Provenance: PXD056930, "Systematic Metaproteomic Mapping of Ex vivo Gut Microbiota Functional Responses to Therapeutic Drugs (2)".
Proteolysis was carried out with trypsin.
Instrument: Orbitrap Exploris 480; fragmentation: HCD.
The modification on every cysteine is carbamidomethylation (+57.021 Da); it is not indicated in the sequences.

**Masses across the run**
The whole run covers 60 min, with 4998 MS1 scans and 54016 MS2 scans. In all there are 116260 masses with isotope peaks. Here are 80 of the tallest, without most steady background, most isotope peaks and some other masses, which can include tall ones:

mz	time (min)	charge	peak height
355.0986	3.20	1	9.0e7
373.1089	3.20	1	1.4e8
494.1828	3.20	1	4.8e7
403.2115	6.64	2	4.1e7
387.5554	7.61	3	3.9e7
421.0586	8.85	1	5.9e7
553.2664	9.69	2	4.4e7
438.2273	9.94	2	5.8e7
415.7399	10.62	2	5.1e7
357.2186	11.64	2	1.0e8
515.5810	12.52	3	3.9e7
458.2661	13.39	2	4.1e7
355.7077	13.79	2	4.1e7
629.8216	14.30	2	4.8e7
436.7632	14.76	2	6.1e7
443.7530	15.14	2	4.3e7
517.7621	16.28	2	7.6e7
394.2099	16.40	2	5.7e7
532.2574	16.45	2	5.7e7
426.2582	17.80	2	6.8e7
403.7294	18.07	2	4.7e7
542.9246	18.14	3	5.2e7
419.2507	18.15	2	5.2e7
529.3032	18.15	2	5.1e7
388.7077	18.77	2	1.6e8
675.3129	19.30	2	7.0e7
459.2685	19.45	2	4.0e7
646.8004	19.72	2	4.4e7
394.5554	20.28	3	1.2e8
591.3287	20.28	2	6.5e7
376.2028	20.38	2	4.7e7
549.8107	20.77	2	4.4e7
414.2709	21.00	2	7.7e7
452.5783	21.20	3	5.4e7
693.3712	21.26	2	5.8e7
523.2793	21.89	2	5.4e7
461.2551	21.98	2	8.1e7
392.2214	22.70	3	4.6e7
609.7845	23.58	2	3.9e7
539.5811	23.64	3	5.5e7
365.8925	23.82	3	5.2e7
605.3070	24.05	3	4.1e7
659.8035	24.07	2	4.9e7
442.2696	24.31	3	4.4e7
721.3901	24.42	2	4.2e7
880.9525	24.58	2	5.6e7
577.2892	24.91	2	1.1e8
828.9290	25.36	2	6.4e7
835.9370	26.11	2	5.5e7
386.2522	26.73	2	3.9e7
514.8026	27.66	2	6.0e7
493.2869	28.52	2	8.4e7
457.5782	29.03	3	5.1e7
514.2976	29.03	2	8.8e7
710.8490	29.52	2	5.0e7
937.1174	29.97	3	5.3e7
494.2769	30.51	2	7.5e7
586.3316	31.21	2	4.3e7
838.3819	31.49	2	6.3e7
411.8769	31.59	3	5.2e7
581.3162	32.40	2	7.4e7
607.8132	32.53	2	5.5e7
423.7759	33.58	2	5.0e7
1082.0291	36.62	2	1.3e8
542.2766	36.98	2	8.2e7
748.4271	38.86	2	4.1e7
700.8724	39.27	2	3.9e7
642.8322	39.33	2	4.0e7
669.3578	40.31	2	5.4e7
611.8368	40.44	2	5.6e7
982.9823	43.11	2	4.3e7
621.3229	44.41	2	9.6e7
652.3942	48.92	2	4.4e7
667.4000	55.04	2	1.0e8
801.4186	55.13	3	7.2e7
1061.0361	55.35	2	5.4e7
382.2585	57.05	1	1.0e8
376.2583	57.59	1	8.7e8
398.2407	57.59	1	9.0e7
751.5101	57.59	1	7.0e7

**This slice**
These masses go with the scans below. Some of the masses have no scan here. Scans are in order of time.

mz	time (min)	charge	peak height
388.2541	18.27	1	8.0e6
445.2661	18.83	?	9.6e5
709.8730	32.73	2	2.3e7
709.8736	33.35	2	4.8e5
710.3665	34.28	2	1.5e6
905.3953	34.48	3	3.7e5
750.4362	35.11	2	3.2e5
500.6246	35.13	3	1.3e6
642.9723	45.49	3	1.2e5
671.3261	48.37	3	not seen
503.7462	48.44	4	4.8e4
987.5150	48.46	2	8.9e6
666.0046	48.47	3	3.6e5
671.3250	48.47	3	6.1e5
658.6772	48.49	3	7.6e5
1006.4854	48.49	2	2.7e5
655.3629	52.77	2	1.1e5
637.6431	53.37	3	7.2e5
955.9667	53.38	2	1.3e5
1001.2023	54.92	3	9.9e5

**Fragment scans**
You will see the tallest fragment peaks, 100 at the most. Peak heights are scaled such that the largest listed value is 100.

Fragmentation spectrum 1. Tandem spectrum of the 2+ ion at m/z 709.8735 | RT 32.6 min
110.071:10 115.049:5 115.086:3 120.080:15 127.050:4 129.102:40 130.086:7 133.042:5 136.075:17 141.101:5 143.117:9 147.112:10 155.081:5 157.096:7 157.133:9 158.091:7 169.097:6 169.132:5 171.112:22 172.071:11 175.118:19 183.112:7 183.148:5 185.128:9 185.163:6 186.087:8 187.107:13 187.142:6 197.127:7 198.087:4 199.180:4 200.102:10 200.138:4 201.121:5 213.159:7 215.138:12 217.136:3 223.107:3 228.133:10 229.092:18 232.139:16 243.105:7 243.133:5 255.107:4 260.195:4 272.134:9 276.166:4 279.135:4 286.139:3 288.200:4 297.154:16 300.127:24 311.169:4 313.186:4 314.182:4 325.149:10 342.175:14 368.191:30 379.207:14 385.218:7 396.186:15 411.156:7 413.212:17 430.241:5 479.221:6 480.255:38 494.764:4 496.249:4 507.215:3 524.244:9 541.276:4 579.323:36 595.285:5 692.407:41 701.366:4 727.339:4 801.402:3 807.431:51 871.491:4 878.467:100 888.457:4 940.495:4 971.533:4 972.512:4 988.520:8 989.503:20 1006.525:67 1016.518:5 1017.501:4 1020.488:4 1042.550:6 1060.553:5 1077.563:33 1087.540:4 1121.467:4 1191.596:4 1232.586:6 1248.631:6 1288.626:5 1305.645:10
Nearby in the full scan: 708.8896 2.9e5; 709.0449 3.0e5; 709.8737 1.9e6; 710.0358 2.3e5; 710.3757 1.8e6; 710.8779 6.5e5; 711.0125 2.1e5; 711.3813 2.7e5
Proposed peptide: LGGNAQADIVTFGR, confident
Fragment annotation:
y8 878.47
y9 1006.53
y7 807.43
y6 692.41
y4 480.26
y5 579.32
y10 1077.56
GGNA internal 300.13
b2 171.11
y9-NH3 989.50
y1 175.12
GGN internal 229.09
b5 413.21
y2 232.14
b5-NH3 396.19
imm(F) 120.08
y3 379.21
b4 342.18
GN internal 172.07
b3 228.13
y13 1305.65
AQ internal 200.10
b4-NH3 325.15
b6-NH3 524.24
a2 143.12
y9-H2O 988.52
NA internal 186.09
GNA internal 243.11
VT-H2O internal 183.11
y1-NH3 158.09
a5 385.22
IV internal 213.16
y12 1248.63
IV-CO internal 185.16
GG internal 115.05
VT internal 201.12
b7-NH3 595.29
y13-NH3 1288.63
a4 314.18
y11 1191.60
b6 541.28
y9-H2O++ 494.76
a3 200.14
b8 727.34

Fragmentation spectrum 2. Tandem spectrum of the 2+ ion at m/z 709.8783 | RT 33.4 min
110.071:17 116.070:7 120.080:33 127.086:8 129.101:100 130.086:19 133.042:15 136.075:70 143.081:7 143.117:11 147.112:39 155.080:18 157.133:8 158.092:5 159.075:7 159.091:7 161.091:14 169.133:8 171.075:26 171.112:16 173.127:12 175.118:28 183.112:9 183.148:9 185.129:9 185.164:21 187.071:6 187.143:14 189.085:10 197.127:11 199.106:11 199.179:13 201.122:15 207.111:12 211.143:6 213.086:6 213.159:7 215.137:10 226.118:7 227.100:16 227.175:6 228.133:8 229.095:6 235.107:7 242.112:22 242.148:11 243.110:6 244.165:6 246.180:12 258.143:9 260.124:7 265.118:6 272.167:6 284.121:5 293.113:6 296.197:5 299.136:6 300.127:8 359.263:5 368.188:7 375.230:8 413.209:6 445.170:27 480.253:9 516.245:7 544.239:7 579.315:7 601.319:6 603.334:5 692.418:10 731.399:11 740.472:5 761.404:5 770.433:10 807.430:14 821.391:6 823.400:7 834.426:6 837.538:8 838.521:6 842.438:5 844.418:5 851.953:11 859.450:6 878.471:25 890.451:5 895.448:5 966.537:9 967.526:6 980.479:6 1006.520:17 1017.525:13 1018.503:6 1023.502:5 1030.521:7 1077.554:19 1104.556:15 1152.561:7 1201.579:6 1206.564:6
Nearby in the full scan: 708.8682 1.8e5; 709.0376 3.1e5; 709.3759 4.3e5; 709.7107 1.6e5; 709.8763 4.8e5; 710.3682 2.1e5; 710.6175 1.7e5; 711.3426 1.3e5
The same precursor as scan 1. The peaks in common include that scan's y1, y4, y5, y6, y7, y8, y9 and y10.
Proposed peptide: LGGNAQADIVTFGR, probable
Fragment annotation:
imm(F) 120.08
y1 175.12
y8 878.47
y10 1077.55
y9 1006.52
b2 171.11
y7 807.43
a2 143.12
y6 692.42
y4 480.25
b3 228.13
y5 579.32
b9-NH3 823.40
b5 413.21
y1-NH3 158.09
b11-NH3 1023.50

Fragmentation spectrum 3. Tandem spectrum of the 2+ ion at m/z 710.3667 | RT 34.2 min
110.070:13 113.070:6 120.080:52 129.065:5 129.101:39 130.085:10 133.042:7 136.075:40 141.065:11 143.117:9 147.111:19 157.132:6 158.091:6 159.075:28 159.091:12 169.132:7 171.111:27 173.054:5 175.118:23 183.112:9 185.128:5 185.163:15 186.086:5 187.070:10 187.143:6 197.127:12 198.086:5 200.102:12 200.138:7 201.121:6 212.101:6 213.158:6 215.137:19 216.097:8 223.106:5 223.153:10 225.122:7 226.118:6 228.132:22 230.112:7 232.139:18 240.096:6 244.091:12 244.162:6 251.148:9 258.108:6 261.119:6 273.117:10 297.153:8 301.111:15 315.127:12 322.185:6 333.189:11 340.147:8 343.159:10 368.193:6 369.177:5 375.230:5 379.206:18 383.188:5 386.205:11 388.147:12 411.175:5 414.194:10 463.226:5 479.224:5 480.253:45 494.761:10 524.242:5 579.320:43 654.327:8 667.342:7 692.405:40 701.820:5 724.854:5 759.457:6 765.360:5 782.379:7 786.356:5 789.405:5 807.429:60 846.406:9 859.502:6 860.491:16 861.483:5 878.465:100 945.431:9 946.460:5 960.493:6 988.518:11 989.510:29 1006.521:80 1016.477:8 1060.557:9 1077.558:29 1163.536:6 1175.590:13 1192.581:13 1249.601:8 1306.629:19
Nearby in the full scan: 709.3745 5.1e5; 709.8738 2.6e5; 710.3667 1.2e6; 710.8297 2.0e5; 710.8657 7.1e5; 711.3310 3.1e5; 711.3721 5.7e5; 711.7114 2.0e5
Compared with scan 2, this peptide measures about 0.98 Da heavier. Shared peaks include scan 2's y1, y4, y5, y6, y7, y8, y9 and y10. Moved by the same mass: scan 2's b5 to 414.19.
Proposed peptide: LGGN[Deamidated]AQADIVTFGR, confident
Fragment annotation:
y8 878.47
y9 1006.52
y7 807.43
imm(F) 120.08
y4 480.25
y5 579.32
y6 692.41
y10 1077.56
N[Deamidated]A-CO internal 159.08
b2 171.11
y1 175.12
b3 228.13
y13 1306.63
y2 232.14
y3 379.21
GGN[Deamidated]A internal 301.11
IV-CO internal 185.16
y11 1192.58
N[Deamidated]AQ internal 315.13
GN[Deamidated]A internal 244.09
AQ internal 200.10
y9-H2O 988.52
y9-H2O++ 494.76
b4 343.16
b5 414.19
N[Deamidated]A internal 187.07
VT-H2O internal 183.11
a2 143.12
y12 1249.60
a3 200.14
IV internal 213.16
y1-NH3 158.09
VT internal 201.12
y4-NH3 463.23
GN[Deamidated] internal 173.05
b6-H2O 524.24

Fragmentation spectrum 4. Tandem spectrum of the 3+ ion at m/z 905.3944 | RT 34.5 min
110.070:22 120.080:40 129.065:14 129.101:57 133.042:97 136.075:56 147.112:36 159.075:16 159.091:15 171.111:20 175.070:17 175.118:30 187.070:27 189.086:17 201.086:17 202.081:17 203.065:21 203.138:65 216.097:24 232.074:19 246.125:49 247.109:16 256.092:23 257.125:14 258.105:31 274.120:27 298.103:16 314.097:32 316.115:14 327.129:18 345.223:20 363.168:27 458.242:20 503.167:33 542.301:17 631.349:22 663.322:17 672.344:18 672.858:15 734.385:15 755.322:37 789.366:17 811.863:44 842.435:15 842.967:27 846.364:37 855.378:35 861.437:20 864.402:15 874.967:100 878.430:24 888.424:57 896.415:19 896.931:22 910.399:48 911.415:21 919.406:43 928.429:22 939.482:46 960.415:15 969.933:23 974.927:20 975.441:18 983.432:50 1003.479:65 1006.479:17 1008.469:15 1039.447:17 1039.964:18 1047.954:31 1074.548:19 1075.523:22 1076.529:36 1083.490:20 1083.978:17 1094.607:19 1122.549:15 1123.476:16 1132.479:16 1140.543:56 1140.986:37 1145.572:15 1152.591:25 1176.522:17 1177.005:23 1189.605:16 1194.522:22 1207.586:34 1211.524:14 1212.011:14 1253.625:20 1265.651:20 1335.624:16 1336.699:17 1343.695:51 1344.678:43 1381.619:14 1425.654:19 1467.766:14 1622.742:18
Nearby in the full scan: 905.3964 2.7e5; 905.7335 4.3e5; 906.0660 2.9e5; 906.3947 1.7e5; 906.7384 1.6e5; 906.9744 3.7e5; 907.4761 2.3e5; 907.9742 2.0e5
Proposed peptide: DSEGNPTMKPHWEISQQEADACLA, confident
Fragment annotation:
imm(C(cam)) 133.04
y2 203.14
b17++ 983.43
b16-H2O++ 910.40
b14++ 811.86
b16++ 919.41
b13++ 755.32
b20++ 1140.99
b15-H2O++ 846.36
b15++ 855.38
b5 503.17
b3-H2O 314.10
b18++ 1047.95
ADA internal 258.11
y3 363.17
imm(H) 110.07
b11 1194.52
b2 203.07
PTMK internal 458.24
b17-NH3++ 974.93
b19++ 1083.49
b14 1622.74
a2 175.07
b21++ 1176.52
PHWEI internal 663.32
b10-H2O 1039.45
b20-NH3++ 1132.48
EAD-H2O internal 298.10
b9 960.42
imm(W) 159.09
EAD internal 316.12

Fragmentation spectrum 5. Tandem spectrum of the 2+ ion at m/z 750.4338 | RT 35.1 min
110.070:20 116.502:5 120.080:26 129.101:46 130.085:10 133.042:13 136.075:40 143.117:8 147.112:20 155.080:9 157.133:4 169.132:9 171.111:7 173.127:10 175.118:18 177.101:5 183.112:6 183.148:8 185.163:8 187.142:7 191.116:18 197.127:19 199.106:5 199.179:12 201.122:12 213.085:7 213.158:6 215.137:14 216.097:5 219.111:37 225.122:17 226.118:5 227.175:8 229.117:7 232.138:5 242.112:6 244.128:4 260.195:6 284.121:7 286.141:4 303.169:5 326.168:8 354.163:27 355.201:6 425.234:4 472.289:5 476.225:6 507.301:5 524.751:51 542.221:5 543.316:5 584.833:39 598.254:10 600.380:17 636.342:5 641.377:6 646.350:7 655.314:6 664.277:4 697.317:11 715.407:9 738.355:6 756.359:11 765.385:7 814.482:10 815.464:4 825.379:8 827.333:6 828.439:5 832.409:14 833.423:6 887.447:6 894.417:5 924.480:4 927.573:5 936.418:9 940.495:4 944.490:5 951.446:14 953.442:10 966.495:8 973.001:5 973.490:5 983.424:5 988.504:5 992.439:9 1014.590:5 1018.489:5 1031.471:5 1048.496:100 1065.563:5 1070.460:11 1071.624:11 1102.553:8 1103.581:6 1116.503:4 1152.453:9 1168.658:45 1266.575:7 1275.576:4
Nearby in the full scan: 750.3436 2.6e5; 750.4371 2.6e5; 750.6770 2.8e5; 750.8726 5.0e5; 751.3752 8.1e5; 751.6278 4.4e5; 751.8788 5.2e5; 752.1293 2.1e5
Proposed peptide: AFLPGSLVDTRPVK, confident
Fragment annotation:
y1-H2O 129.10
y11 1168.66
y11++ 584.83
b2 219.11
imm(F) 120.08
y1 147.11
a2 191.12
y5 600.38
y10 1071.62
y7 814.48
y1-NH3 130.09
y6 715.41
PGS internal 242.11
y12++ 641.38
y8 927.57
y9 1014.59

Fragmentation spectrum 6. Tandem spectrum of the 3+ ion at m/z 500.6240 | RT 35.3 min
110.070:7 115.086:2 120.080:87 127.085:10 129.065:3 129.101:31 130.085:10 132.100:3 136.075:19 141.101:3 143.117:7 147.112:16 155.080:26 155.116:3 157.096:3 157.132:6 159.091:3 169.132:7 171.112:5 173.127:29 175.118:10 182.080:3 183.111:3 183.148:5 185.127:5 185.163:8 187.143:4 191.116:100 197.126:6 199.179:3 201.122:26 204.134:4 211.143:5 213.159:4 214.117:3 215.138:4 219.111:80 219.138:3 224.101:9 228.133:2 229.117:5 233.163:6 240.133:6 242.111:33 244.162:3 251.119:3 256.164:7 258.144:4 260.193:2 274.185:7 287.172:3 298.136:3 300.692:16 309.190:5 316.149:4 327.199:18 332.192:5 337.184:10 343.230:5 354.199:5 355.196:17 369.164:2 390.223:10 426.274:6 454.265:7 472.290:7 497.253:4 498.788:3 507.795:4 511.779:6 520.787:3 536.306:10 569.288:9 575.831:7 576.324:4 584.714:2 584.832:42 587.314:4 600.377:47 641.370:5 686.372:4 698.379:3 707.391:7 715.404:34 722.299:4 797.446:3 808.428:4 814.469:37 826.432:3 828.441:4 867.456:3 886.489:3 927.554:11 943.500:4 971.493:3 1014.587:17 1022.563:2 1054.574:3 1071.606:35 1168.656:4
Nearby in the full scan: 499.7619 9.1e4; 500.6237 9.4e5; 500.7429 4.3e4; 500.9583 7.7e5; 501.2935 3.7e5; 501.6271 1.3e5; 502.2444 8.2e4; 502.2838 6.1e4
The same neutral mass as scan 5, in a different charge state and at about the same time. The peaks in common include that scan's y6, y7, y8, y9, y10, y11, y11++ and y12++.
Proposed peptide: AFLPGSLVDTRPVK, confident
Fragment annotation:
a2 191.12
imm(F) 120.08
b2 219.11
y5 600.38
y11++ 584.83
y7 814.47
y10 1071.61
y6 715.40
PGS internal 242.11
y1-H2O 129.10
SL-CO internal 173.13
PG internal 155.08
SL internal 201.12
y9 1014.59
LPGS internal 355.20
y1 147.11
y5++ 300.69
y8 927.55
y11+++ 390.22
y1-NH3 130.09
PG-CO internal 127.09
y10++ 536.31
PGSLVD internal 569.29
PGS-H2O internal 224.10
LV-CO internal 185.16
PV-CO internal 169.13
y11-H2O++ 575.83
PGSLV internal 454.27
GSL-H2O internal 240.13
PV internal 197.13
LP-CO internal 183.15
LP internal 211.14
y12++ 641.37
y3 343.23
b3 332.19
y11-NH3++ 576.32
y9++ 507.80
LV internal 213.16
VDT internal 316.15
y11 1168.66
GSL internal 258.14
y6-NH3 698.38
y9-H2O++ 498.79
VDT-H2O internal 298.14
y10-NH3 1054.57
SL-H2O internal 183.11
y7-NH3 797.45

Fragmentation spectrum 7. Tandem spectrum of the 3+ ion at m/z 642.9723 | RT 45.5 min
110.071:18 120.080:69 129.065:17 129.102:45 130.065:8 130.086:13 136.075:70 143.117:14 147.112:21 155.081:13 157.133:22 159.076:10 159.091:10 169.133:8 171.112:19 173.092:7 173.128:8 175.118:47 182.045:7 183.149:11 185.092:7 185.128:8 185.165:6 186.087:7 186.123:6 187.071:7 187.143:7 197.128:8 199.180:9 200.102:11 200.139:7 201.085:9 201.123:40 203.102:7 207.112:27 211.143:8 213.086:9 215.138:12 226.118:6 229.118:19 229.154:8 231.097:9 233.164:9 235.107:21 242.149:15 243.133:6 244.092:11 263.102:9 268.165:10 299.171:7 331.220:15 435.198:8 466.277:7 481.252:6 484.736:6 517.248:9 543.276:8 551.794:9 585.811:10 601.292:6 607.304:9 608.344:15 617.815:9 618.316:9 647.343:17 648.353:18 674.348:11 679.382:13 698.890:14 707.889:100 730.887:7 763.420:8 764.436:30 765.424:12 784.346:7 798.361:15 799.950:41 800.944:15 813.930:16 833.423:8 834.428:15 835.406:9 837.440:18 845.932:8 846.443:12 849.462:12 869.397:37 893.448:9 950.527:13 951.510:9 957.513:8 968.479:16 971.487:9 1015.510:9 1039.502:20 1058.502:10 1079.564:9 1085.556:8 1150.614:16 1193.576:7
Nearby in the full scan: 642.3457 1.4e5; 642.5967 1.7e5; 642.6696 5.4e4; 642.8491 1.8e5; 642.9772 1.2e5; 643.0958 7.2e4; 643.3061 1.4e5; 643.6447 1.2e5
Proposed peptide: GADM[Oxidation]ESAVAELEELYKR, probable
Fragment annotation:
imm(Y) 136.08
y1 175.12
y6 837.44
b2 129.07
y9 1150.61
y7 950.53
b3 244.09
y8 1079.56
y14-H2O++ 833.42
b9-CH4SO 784.35
y3 466.28

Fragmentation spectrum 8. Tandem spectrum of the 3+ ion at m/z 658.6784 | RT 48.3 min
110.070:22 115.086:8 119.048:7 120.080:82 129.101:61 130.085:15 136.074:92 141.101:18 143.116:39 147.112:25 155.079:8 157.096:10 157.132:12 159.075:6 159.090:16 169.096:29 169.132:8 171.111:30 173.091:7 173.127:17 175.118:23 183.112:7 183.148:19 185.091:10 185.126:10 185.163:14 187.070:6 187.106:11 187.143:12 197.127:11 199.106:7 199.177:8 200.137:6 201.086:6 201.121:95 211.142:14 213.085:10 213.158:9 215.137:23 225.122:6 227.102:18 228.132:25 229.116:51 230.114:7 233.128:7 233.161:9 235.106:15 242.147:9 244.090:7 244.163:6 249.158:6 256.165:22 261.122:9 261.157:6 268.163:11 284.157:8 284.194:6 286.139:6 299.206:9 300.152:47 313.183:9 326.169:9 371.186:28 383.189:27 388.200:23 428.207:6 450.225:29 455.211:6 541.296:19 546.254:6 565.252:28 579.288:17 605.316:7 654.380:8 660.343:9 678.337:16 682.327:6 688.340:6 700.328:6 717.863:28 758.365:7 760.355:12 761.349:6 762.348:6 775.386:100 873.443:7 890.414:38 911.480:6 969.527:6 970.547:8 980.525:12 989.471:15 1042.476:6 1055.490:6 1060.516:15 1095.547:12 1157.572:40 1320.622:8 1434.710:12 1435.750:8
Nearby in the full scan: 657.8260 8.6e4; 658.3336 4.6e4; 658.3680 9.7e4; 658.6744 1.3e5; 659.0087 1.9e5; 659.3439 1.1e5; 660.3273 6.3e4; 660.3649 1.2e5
Proposed peptide: DIAALGIYPAVDPLDSTSR, confident
Fragment annotation:
y7 775.39
a2 201.12
imm(Y) 136.07
b2 229.12
b3 300.15
y11 1157.57
LG-CO internal 143.12
y8 890.41
LG internal 171.11
y4 450.23
PA internal 169.10
y5 565.25
b4 371.19
PAVD internal 383.19
y1 175.12
y7++ 388.20
IAA internal 256.17
b6 541.30
PL-CO internal 183.15
PA-CO internal 141.10
y11++ 579.29
y6 678.34
y10 1060.52
y9 989.47
PL internal 211.14
IA-CO internal 157.13
PAV internal 268.16
IA internal 185.13
DP internal 213.09
DP-CO internal 185.09
YP internal 261.12
DPL internal 326.17
ALG internal 242.15
AALG internal 313.18
b7 654.38
y12 1320.62
y7-NH3 758.37
YP-CO internal 233.13
y17++ 873.44
AVD internal 286.14
LGI internal 284.19

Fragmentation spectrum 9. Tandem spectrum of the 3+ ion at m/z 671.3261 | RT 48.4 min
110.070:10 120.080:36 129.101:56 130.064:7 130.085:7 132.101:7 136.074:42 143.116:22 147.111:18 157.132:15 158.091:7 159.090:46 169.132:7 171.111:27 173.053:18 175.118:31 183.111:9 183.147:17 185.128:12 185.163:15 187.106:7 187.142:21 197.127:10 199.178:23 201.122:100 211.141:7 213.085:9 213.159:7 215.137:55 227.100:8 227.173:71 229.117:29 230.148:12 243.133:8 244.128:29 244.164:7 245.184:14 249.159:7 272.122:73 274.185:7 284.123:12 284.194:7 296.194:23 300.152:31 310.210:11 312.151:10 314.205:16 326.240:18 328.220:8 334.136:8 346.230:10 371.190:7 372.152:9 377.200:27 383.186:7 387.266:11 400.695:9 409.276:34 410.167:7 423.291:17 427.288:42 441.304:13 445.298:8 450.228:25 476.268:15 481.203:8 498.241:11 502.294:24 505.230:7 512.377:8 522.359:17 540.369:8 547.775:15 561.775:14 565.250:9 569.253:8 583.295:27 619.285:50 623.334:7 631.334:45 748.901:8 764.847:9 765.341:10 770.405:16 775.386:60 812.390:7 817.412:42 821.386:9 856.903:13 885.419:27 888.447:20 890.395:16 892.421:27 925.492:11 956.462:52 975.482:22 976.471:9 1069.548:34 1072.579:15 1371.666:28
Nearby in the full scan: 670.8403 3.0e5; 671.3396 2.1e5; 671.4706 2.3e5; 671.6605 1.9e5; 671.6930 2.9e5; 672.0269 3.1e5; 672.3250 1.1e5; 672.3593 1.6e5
Proposed peptide: DIAALGIYPAVDPLDSTSR and a calcium ion in place of two protons (+37.947 Da), position not fixed by the fragments, possible
Fragment annotation:
a2 201.12
y7 775.39
imm(Y) 136.07
y1 175.12
b3 300.15
b2 229.12
y17++ 892.42
y4 450.23
y16++ 856.90
y15++ 821.39
y14++ 764.85
y5 565.25
b4 371.19
LGI internal 284.19
y15-H2O++ 812.39
y1-NH3 158.09

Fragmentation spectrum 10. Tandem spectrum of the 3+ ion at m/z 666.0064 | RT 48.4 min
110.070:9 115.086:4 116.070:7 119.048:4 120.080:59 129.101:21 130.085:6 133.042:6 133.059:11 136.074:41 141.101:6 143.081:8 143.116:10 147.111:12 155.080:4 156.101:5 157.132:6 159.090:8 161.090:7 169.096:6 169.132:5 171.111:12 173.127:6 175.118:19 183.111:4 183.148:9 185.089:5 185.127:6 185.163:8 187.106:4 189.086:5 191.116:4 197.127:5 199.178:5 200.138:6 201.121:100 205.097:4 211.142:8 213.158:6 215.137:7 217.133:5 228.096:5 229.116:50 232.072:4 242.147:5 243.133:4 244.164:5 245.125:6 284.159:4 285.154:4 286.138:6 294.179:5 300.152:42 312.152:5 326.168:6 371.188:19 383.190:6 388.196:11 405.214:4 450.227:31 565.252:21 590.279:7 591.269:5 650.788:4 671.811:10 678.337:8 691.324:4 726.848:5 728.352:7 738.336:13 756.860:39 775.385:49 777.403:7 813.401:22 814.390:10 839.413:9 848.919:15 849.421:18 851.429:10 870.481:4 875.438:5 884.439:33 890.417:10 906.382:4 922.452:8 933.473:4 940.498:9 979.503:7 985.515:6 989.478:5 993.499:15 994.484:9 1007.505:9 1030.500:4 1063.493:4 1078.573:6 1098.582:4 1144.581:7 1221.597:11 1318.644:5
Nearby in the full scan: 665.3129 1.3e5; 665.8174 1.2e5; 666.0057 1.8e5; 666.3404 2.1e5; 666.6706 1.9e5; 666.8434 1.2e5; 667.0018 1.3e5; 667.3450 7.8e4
Proposed peptide: no confident match

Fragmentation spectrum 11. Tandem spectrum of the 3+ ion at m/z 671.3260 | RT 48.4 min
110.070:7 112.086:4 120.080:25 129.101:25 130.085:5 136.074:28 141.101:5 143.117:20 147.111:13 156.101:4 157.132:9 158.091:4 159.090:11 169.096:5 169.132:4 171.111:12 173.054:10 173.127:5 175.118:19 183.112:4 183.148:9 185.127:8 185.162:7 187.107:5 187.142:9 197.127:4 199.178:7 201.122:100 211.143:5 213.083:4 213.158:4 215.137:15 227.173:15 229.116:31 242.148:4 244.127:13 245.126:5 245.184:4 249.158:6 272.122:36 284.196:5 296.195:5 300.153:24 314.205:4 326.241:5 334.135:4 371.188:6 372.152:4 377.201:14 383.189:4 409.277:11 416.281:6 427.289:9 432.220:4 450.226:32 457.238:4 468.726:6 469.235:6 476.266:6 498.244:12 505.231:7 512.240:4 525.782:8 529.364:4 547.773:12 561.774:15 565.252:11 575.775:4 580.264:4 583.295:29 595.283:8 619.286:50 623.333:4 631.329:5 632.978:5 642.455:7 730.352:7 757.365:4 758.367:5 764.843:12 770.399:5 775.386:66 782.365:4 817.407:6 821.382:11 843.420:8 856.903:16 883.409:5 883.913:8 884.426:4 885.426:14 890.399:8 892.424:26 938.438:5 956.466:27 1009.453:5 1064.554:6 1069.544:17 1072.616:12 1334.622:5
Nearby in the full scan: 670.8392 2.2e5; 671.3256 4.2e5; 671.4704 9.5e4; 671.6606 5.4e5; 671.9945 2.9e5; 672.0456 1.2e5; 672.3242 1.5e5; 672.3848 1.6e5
Relative to scan 8, the neutral mass is about 37.94 Da heavier. Recurring here: that scan's b2, b3, b4, y1, y4, y5 and y7. Shifted by that mass, divided by the ion's charge: scan 8's y17++ to 892.42.
Proposed peptide: DIAALGIYPAVDPLDSTSR and a calcium ion in place of two protons (+37.947 Da), position not fixed by the fragments, probable
Fragment annotation:
a2 201.12
y7 775.39
y4 450.23
b2 229.12
imm(Y) 136.07
y17++ 892.42
b3 300.15
y1 175.12
y16++ 856.90
y14++ 764.84
y15++ 821.38
y5 565.25
y17-NH3++ 883.91
y17+++ 595.28
b4 371.19
y17-H2O++ 883.41
b13 1334.62
LGI internal 284.20
y7-NH3 758.37
y18+++ 632.98
ALG internal 242.15
y1-NH3 158.09
y4-H2O 432.22
imm(R-NH3) 112.09

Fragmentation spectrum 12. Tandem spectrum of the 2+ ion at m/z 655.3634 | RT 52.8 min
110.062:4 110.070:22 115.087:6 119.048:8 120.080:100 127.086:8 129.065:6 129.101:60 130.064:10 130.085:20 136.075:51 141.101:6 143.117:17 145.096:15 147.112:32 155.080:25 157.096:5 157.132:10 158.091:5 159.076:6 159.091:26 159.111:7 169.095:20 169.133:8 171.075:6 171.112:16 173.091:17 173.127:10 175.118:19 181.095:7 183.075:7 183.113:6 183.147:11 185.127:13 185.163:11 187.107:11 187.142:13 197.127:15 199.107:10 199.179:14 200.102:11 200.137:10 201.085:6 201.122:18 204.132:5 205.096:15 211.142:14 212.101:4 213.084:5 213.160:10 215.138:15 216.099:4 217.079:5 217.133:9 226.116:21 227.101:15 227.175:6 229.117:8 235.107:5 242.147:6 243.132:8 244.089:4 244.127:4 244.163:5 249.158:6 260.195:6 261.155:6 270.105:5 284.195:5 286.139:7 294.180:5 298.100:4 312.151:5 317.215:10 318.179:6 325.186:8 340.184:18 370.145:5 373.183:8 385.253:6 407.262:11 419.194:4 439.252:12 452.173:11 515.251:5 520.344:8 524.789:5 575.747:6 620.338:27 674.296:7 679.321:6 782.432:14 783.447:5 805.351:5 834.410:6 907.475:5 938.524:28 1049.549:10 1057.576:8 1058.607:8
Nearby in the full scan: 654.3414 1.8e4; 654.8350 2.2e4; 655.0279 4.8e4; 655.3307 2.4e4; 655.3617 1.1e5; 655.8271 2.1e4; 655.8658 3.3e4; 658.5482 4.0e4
Proposed peptide: ATAQGVFDIFLK, confident
Fragment annotation:
imm(F) 120.08
y1-H2O 129.10
y1 147.11
y8 938.52
b2-H2O 155.08
b3-H2O 226.12
y1-NH3 130.09
b2 173.09
a2 145.10
y6 782.43
y3 407.26
y9-NH3 1049.55
y4 520.34
y2 260.20
y9-H2O++ 524.79
b3 244.13

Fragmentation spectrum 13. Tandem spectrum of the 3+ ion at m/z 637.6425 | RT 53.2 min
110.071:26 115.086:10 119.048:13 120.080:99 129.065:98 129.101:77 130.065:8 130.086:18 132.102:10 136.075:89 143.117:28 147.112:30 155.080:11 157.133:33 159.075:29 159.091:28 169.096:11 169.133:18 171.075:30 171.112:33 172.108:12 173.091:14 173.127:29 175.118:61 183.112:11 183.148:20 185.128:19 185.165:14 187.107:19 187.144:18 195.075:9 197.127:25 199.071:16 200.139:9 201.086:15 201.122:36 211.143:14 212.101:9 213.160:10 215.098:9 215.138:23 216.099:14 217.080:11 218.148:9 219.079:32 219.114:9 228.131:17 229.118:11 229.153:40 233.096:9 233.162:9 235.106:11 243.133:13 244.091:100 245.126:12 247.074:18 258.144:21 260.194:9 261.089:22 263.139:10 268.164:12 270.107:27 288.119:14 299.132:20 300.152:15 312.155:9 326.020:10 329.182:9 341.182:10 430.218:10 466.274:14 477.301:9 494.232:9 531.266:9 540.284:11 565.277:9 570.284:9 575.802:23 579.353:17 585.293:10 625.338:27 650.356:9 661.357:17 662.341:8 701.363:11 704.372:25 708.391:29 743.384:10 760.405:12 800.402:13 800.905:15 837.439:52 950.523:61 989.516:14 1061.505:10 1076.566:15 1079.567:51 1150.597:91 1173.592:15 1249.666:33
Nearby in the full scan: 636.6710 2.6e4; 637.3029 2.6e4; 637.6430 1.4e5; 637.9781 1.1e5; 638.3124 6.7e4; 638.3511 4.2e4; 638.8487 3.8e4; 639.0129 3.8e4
Against scan 7, this peptide measures about 15.99 Da lighter. The peaks in common include that scan's b2, b3, y1, y3, y6, y7, y8 and y9.
Proposed peptide: GADMESAVAELEELYKR, confident
Fragment annotation:
b3 244.09
b2 129.07
y9 1150.60
imm(Y) 136.08
y7 950.52
y1 175.12
y6 837.44
y8 1079.57
y10 1249.67
y5 708.39
ESA-H2O internal 270.11
y10++ 625.34
y12++ 704.37
y9++ 575.80
SAV internal 258.14
y4 579.35
VAE internal 300.15
ESA internal 288.12
a3 216.10
y3 466.27
y8++ 540.28
SAVA internal 329.18

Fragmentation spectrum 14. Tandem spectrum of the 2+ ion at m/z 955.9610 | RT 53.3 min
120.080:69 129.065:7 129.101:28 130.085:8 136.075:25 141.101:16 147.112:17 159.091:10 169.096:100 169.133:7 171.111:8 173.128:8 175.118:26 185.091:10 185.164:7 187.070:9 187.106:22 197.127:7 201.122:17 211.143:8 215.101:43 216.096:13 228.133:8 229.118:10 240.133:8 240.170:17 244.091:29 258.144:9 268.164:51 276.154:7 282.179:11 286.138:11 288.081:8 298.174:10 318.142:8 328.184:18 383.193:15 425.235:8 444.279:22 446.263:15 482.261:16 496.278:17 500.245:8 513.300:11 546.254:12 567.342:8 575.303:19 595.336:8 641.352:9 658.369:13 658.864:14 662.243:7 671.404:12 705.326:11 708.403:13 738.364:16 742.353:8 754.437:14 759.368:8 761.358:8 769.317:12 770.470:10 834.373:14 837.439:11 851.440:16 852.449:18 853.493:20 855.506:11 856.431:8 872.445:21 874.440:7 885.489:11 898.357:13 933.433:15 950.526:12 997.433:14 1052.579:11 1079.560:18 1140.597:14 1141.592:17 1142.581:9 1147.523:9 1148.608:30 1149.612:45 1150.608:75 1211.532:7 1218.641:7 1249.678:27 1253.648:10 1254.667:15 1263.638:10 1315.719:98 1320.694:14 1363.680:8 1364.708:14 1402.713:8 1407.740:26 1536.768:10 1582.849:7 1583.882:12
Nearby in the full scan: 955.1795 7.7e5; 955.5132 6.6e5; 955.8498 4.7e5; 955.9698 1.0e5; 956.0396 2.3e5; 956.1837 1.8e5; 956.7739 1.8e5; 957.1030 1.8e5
Same neutral mass as scan 13, in a different charge state and at about the same time. The peaks in common include scan 13's b3, y1, y5, y6, y7, y8, y9 and y10.
Proposed peptide: GADMESAVAELEELYKR, confident
Fragment annotation:
y9 1150.61
b3 244.09
y10 1249.68
y12 1407.74
y1 175.12
imm(Y) 136.08
y8 1079.56
y11 1320.69
a3 216.10
y5 708.40
y7 950.53
y6 837.44
y13 1536.77
b2 129.07
b7 662.24

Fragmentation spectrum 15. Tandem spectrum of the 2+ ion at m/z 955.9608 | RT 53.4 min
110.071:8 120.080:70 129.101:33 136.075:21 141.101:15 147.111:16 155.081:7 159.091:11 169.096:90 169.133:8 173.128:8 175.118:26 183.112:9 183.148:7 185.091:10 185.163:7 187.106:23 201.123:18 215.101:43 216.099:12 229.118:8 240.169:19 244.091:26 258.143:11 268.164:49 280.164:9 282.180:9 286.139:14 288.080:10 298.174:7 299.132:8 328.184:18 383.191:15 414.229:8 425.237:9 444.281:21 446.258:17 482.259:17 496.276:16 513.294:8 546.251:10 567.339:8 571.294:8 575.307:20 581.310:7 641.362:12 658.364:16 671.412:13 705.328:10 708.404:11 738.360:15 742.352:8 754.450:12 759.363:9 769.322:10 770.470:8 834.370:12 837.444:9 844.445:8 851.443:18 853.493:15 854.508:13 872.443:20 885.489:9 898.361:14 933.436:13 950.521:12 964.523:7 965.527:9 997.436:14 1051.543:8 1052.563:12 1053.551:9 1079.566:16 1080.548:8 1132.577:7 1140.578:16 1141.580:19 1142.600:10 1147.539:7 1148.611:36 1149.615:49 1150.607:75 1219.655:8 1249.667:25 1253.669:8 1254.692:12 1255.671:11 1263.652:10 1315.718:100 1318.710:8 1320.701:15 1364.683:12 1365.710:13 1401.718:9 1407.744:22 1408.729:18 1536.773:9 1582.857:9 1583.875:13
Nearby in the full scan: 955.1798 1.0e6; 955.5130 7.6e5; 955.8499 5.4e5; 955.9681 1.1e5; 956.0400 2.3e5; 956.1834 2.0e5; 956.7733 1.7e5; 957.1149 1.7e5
Same precursor as scan 14 and at about the same time. Recurring here: that scan's y6, y7, y8, y9, y10, y11, y12 and y13.
Proposed peptide: GADMESAVAELEELYKR, confident
Fragment annotation:
y9 1150.61
b3 244.09
y1 175.12
y10 1249.67
y12 1407.74
imm(Y) 136.08
y8 1079.57
y11 1320.70
a3 216.10
y7 950.52
y5 708.40
y13 1536.77
y6 837.44
y9-H2O 1132.58
Probable co-eluting peptide: EGVITVEDGTGLEDELDVVEGM[Oxidation]QFDR, charge 3, m/z 956.77; its peaks: b3 286.14, y6 769.32, y7 898.36, y8 997.44

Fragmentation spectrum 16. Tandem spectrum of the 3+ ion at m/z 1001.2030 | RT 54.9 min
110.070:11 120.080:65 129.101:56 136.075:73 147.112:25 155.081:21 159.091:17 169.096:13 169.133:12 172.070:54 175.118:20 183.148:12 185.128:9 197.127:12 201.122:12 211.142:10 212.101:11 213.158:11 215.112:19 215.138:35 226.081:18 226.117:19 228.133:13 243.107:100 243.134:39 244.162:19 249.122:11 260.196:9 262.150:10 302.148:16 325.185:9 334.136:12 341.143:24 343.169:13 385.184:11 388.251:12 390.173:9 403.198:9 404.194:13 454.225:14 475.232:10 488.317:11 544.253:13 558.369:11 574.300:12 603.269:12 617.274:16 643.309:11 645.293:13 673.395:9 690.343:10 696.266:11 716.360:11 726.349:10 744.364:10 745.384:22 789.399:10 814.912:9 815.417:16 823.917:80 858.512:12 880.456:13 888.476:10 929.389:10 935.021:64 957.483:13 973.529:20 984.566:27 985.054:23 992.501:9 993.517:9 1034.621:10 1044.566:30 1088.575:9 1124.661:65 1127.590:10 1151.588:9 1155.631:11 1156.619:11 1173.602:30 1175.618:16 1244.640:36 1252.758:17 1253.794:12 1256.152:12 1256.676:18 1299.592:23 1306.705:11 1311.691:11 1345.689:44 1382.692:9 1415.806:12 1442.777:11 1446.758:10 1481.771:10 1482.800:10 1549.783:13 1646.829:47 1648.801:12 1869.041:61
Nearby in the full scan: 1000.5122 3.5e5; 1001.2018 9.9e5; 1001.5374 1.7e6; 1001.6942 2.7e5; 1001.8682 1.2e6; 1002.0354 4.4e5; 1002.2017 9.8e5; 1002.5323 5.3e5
Proposed peptide: NGAFTGGSGWVVPQDLYKPILQDAVQLK, confident
Fragment annotation:
b3 243.11
imm(Y) 136.08
y10 1124.66
imm(F) 120.08
y16++ 935.02
y16 1869.04
y1-H2O 129.10
b2 172.07
y17++ 984.57
y1 147.11
PQD internal 341.14
PQDLYK internal 745.38
y4++ 244.16
a3 215.11
b3-NH3 226.08
y11 1252.76
imm(W) 159.09
PQDL internal 454.23
y3 388.25
y12 1415.81
y23++ 1256.15
y20++ 1155.63
y24++ 1306.71
y5 558.37
y6 673.40
b4 390.17
y2 260.20
VPQ internal 325.19

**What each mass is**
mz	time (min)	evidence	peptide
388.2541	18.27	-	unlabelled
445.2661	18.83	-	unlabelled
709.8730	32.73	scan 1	LGGNAQADIVTFGR
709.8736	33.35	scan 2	LGGNAQADIVTFGR
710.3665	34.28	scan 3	LGGN[Deamidated]AQADIVTFGR
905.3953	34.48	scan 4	DSEGNPTMKPHWEISQQEADACLA
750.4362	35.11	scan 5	AFLPGSLVDTRPVK
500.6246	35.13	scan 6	AFLPGSLVDTRPVK
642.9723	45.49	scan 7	GADM[Oxidation]ESAVAELEELYKR
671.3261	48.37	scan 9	DIAALGIYPAVDPLDSTSR plus a calcium ion in place of two protons (+37.947 Da), site not determined (only a guess)
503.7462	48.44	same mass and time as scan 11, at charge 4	DIAALGIYPAVDPLDSTSR, carrying a calcium ion in place of two protons (+37.947 Da) at an undetermined site
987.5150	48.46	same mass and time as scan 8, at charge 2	DIAALGIYPAVDPLDSTSR
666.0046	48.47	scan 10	unlabelled
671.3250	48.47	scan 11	DIAALGIYPAVDPLDSTSR, carrying a calcium ion in place of two protons (+37.947 Da) at an undetermined site
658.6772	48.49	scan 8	DIAALGIYPAVDPLDSTSR
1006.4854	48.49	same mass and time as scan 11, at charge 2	DIAALGIYPAVDPLDSTSR with a calcium ion in place of two protons (+37.947 Da); the site is not settled
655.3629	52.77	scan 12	ATAQGVFDIFLK
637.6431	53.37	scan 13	GADMESAVAELEELYKR
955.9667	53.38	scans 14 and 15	GADMESAVAELEELYKR
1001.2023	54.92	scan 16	NGAFTGGSGWVVPQDLYKPILQDAVQLK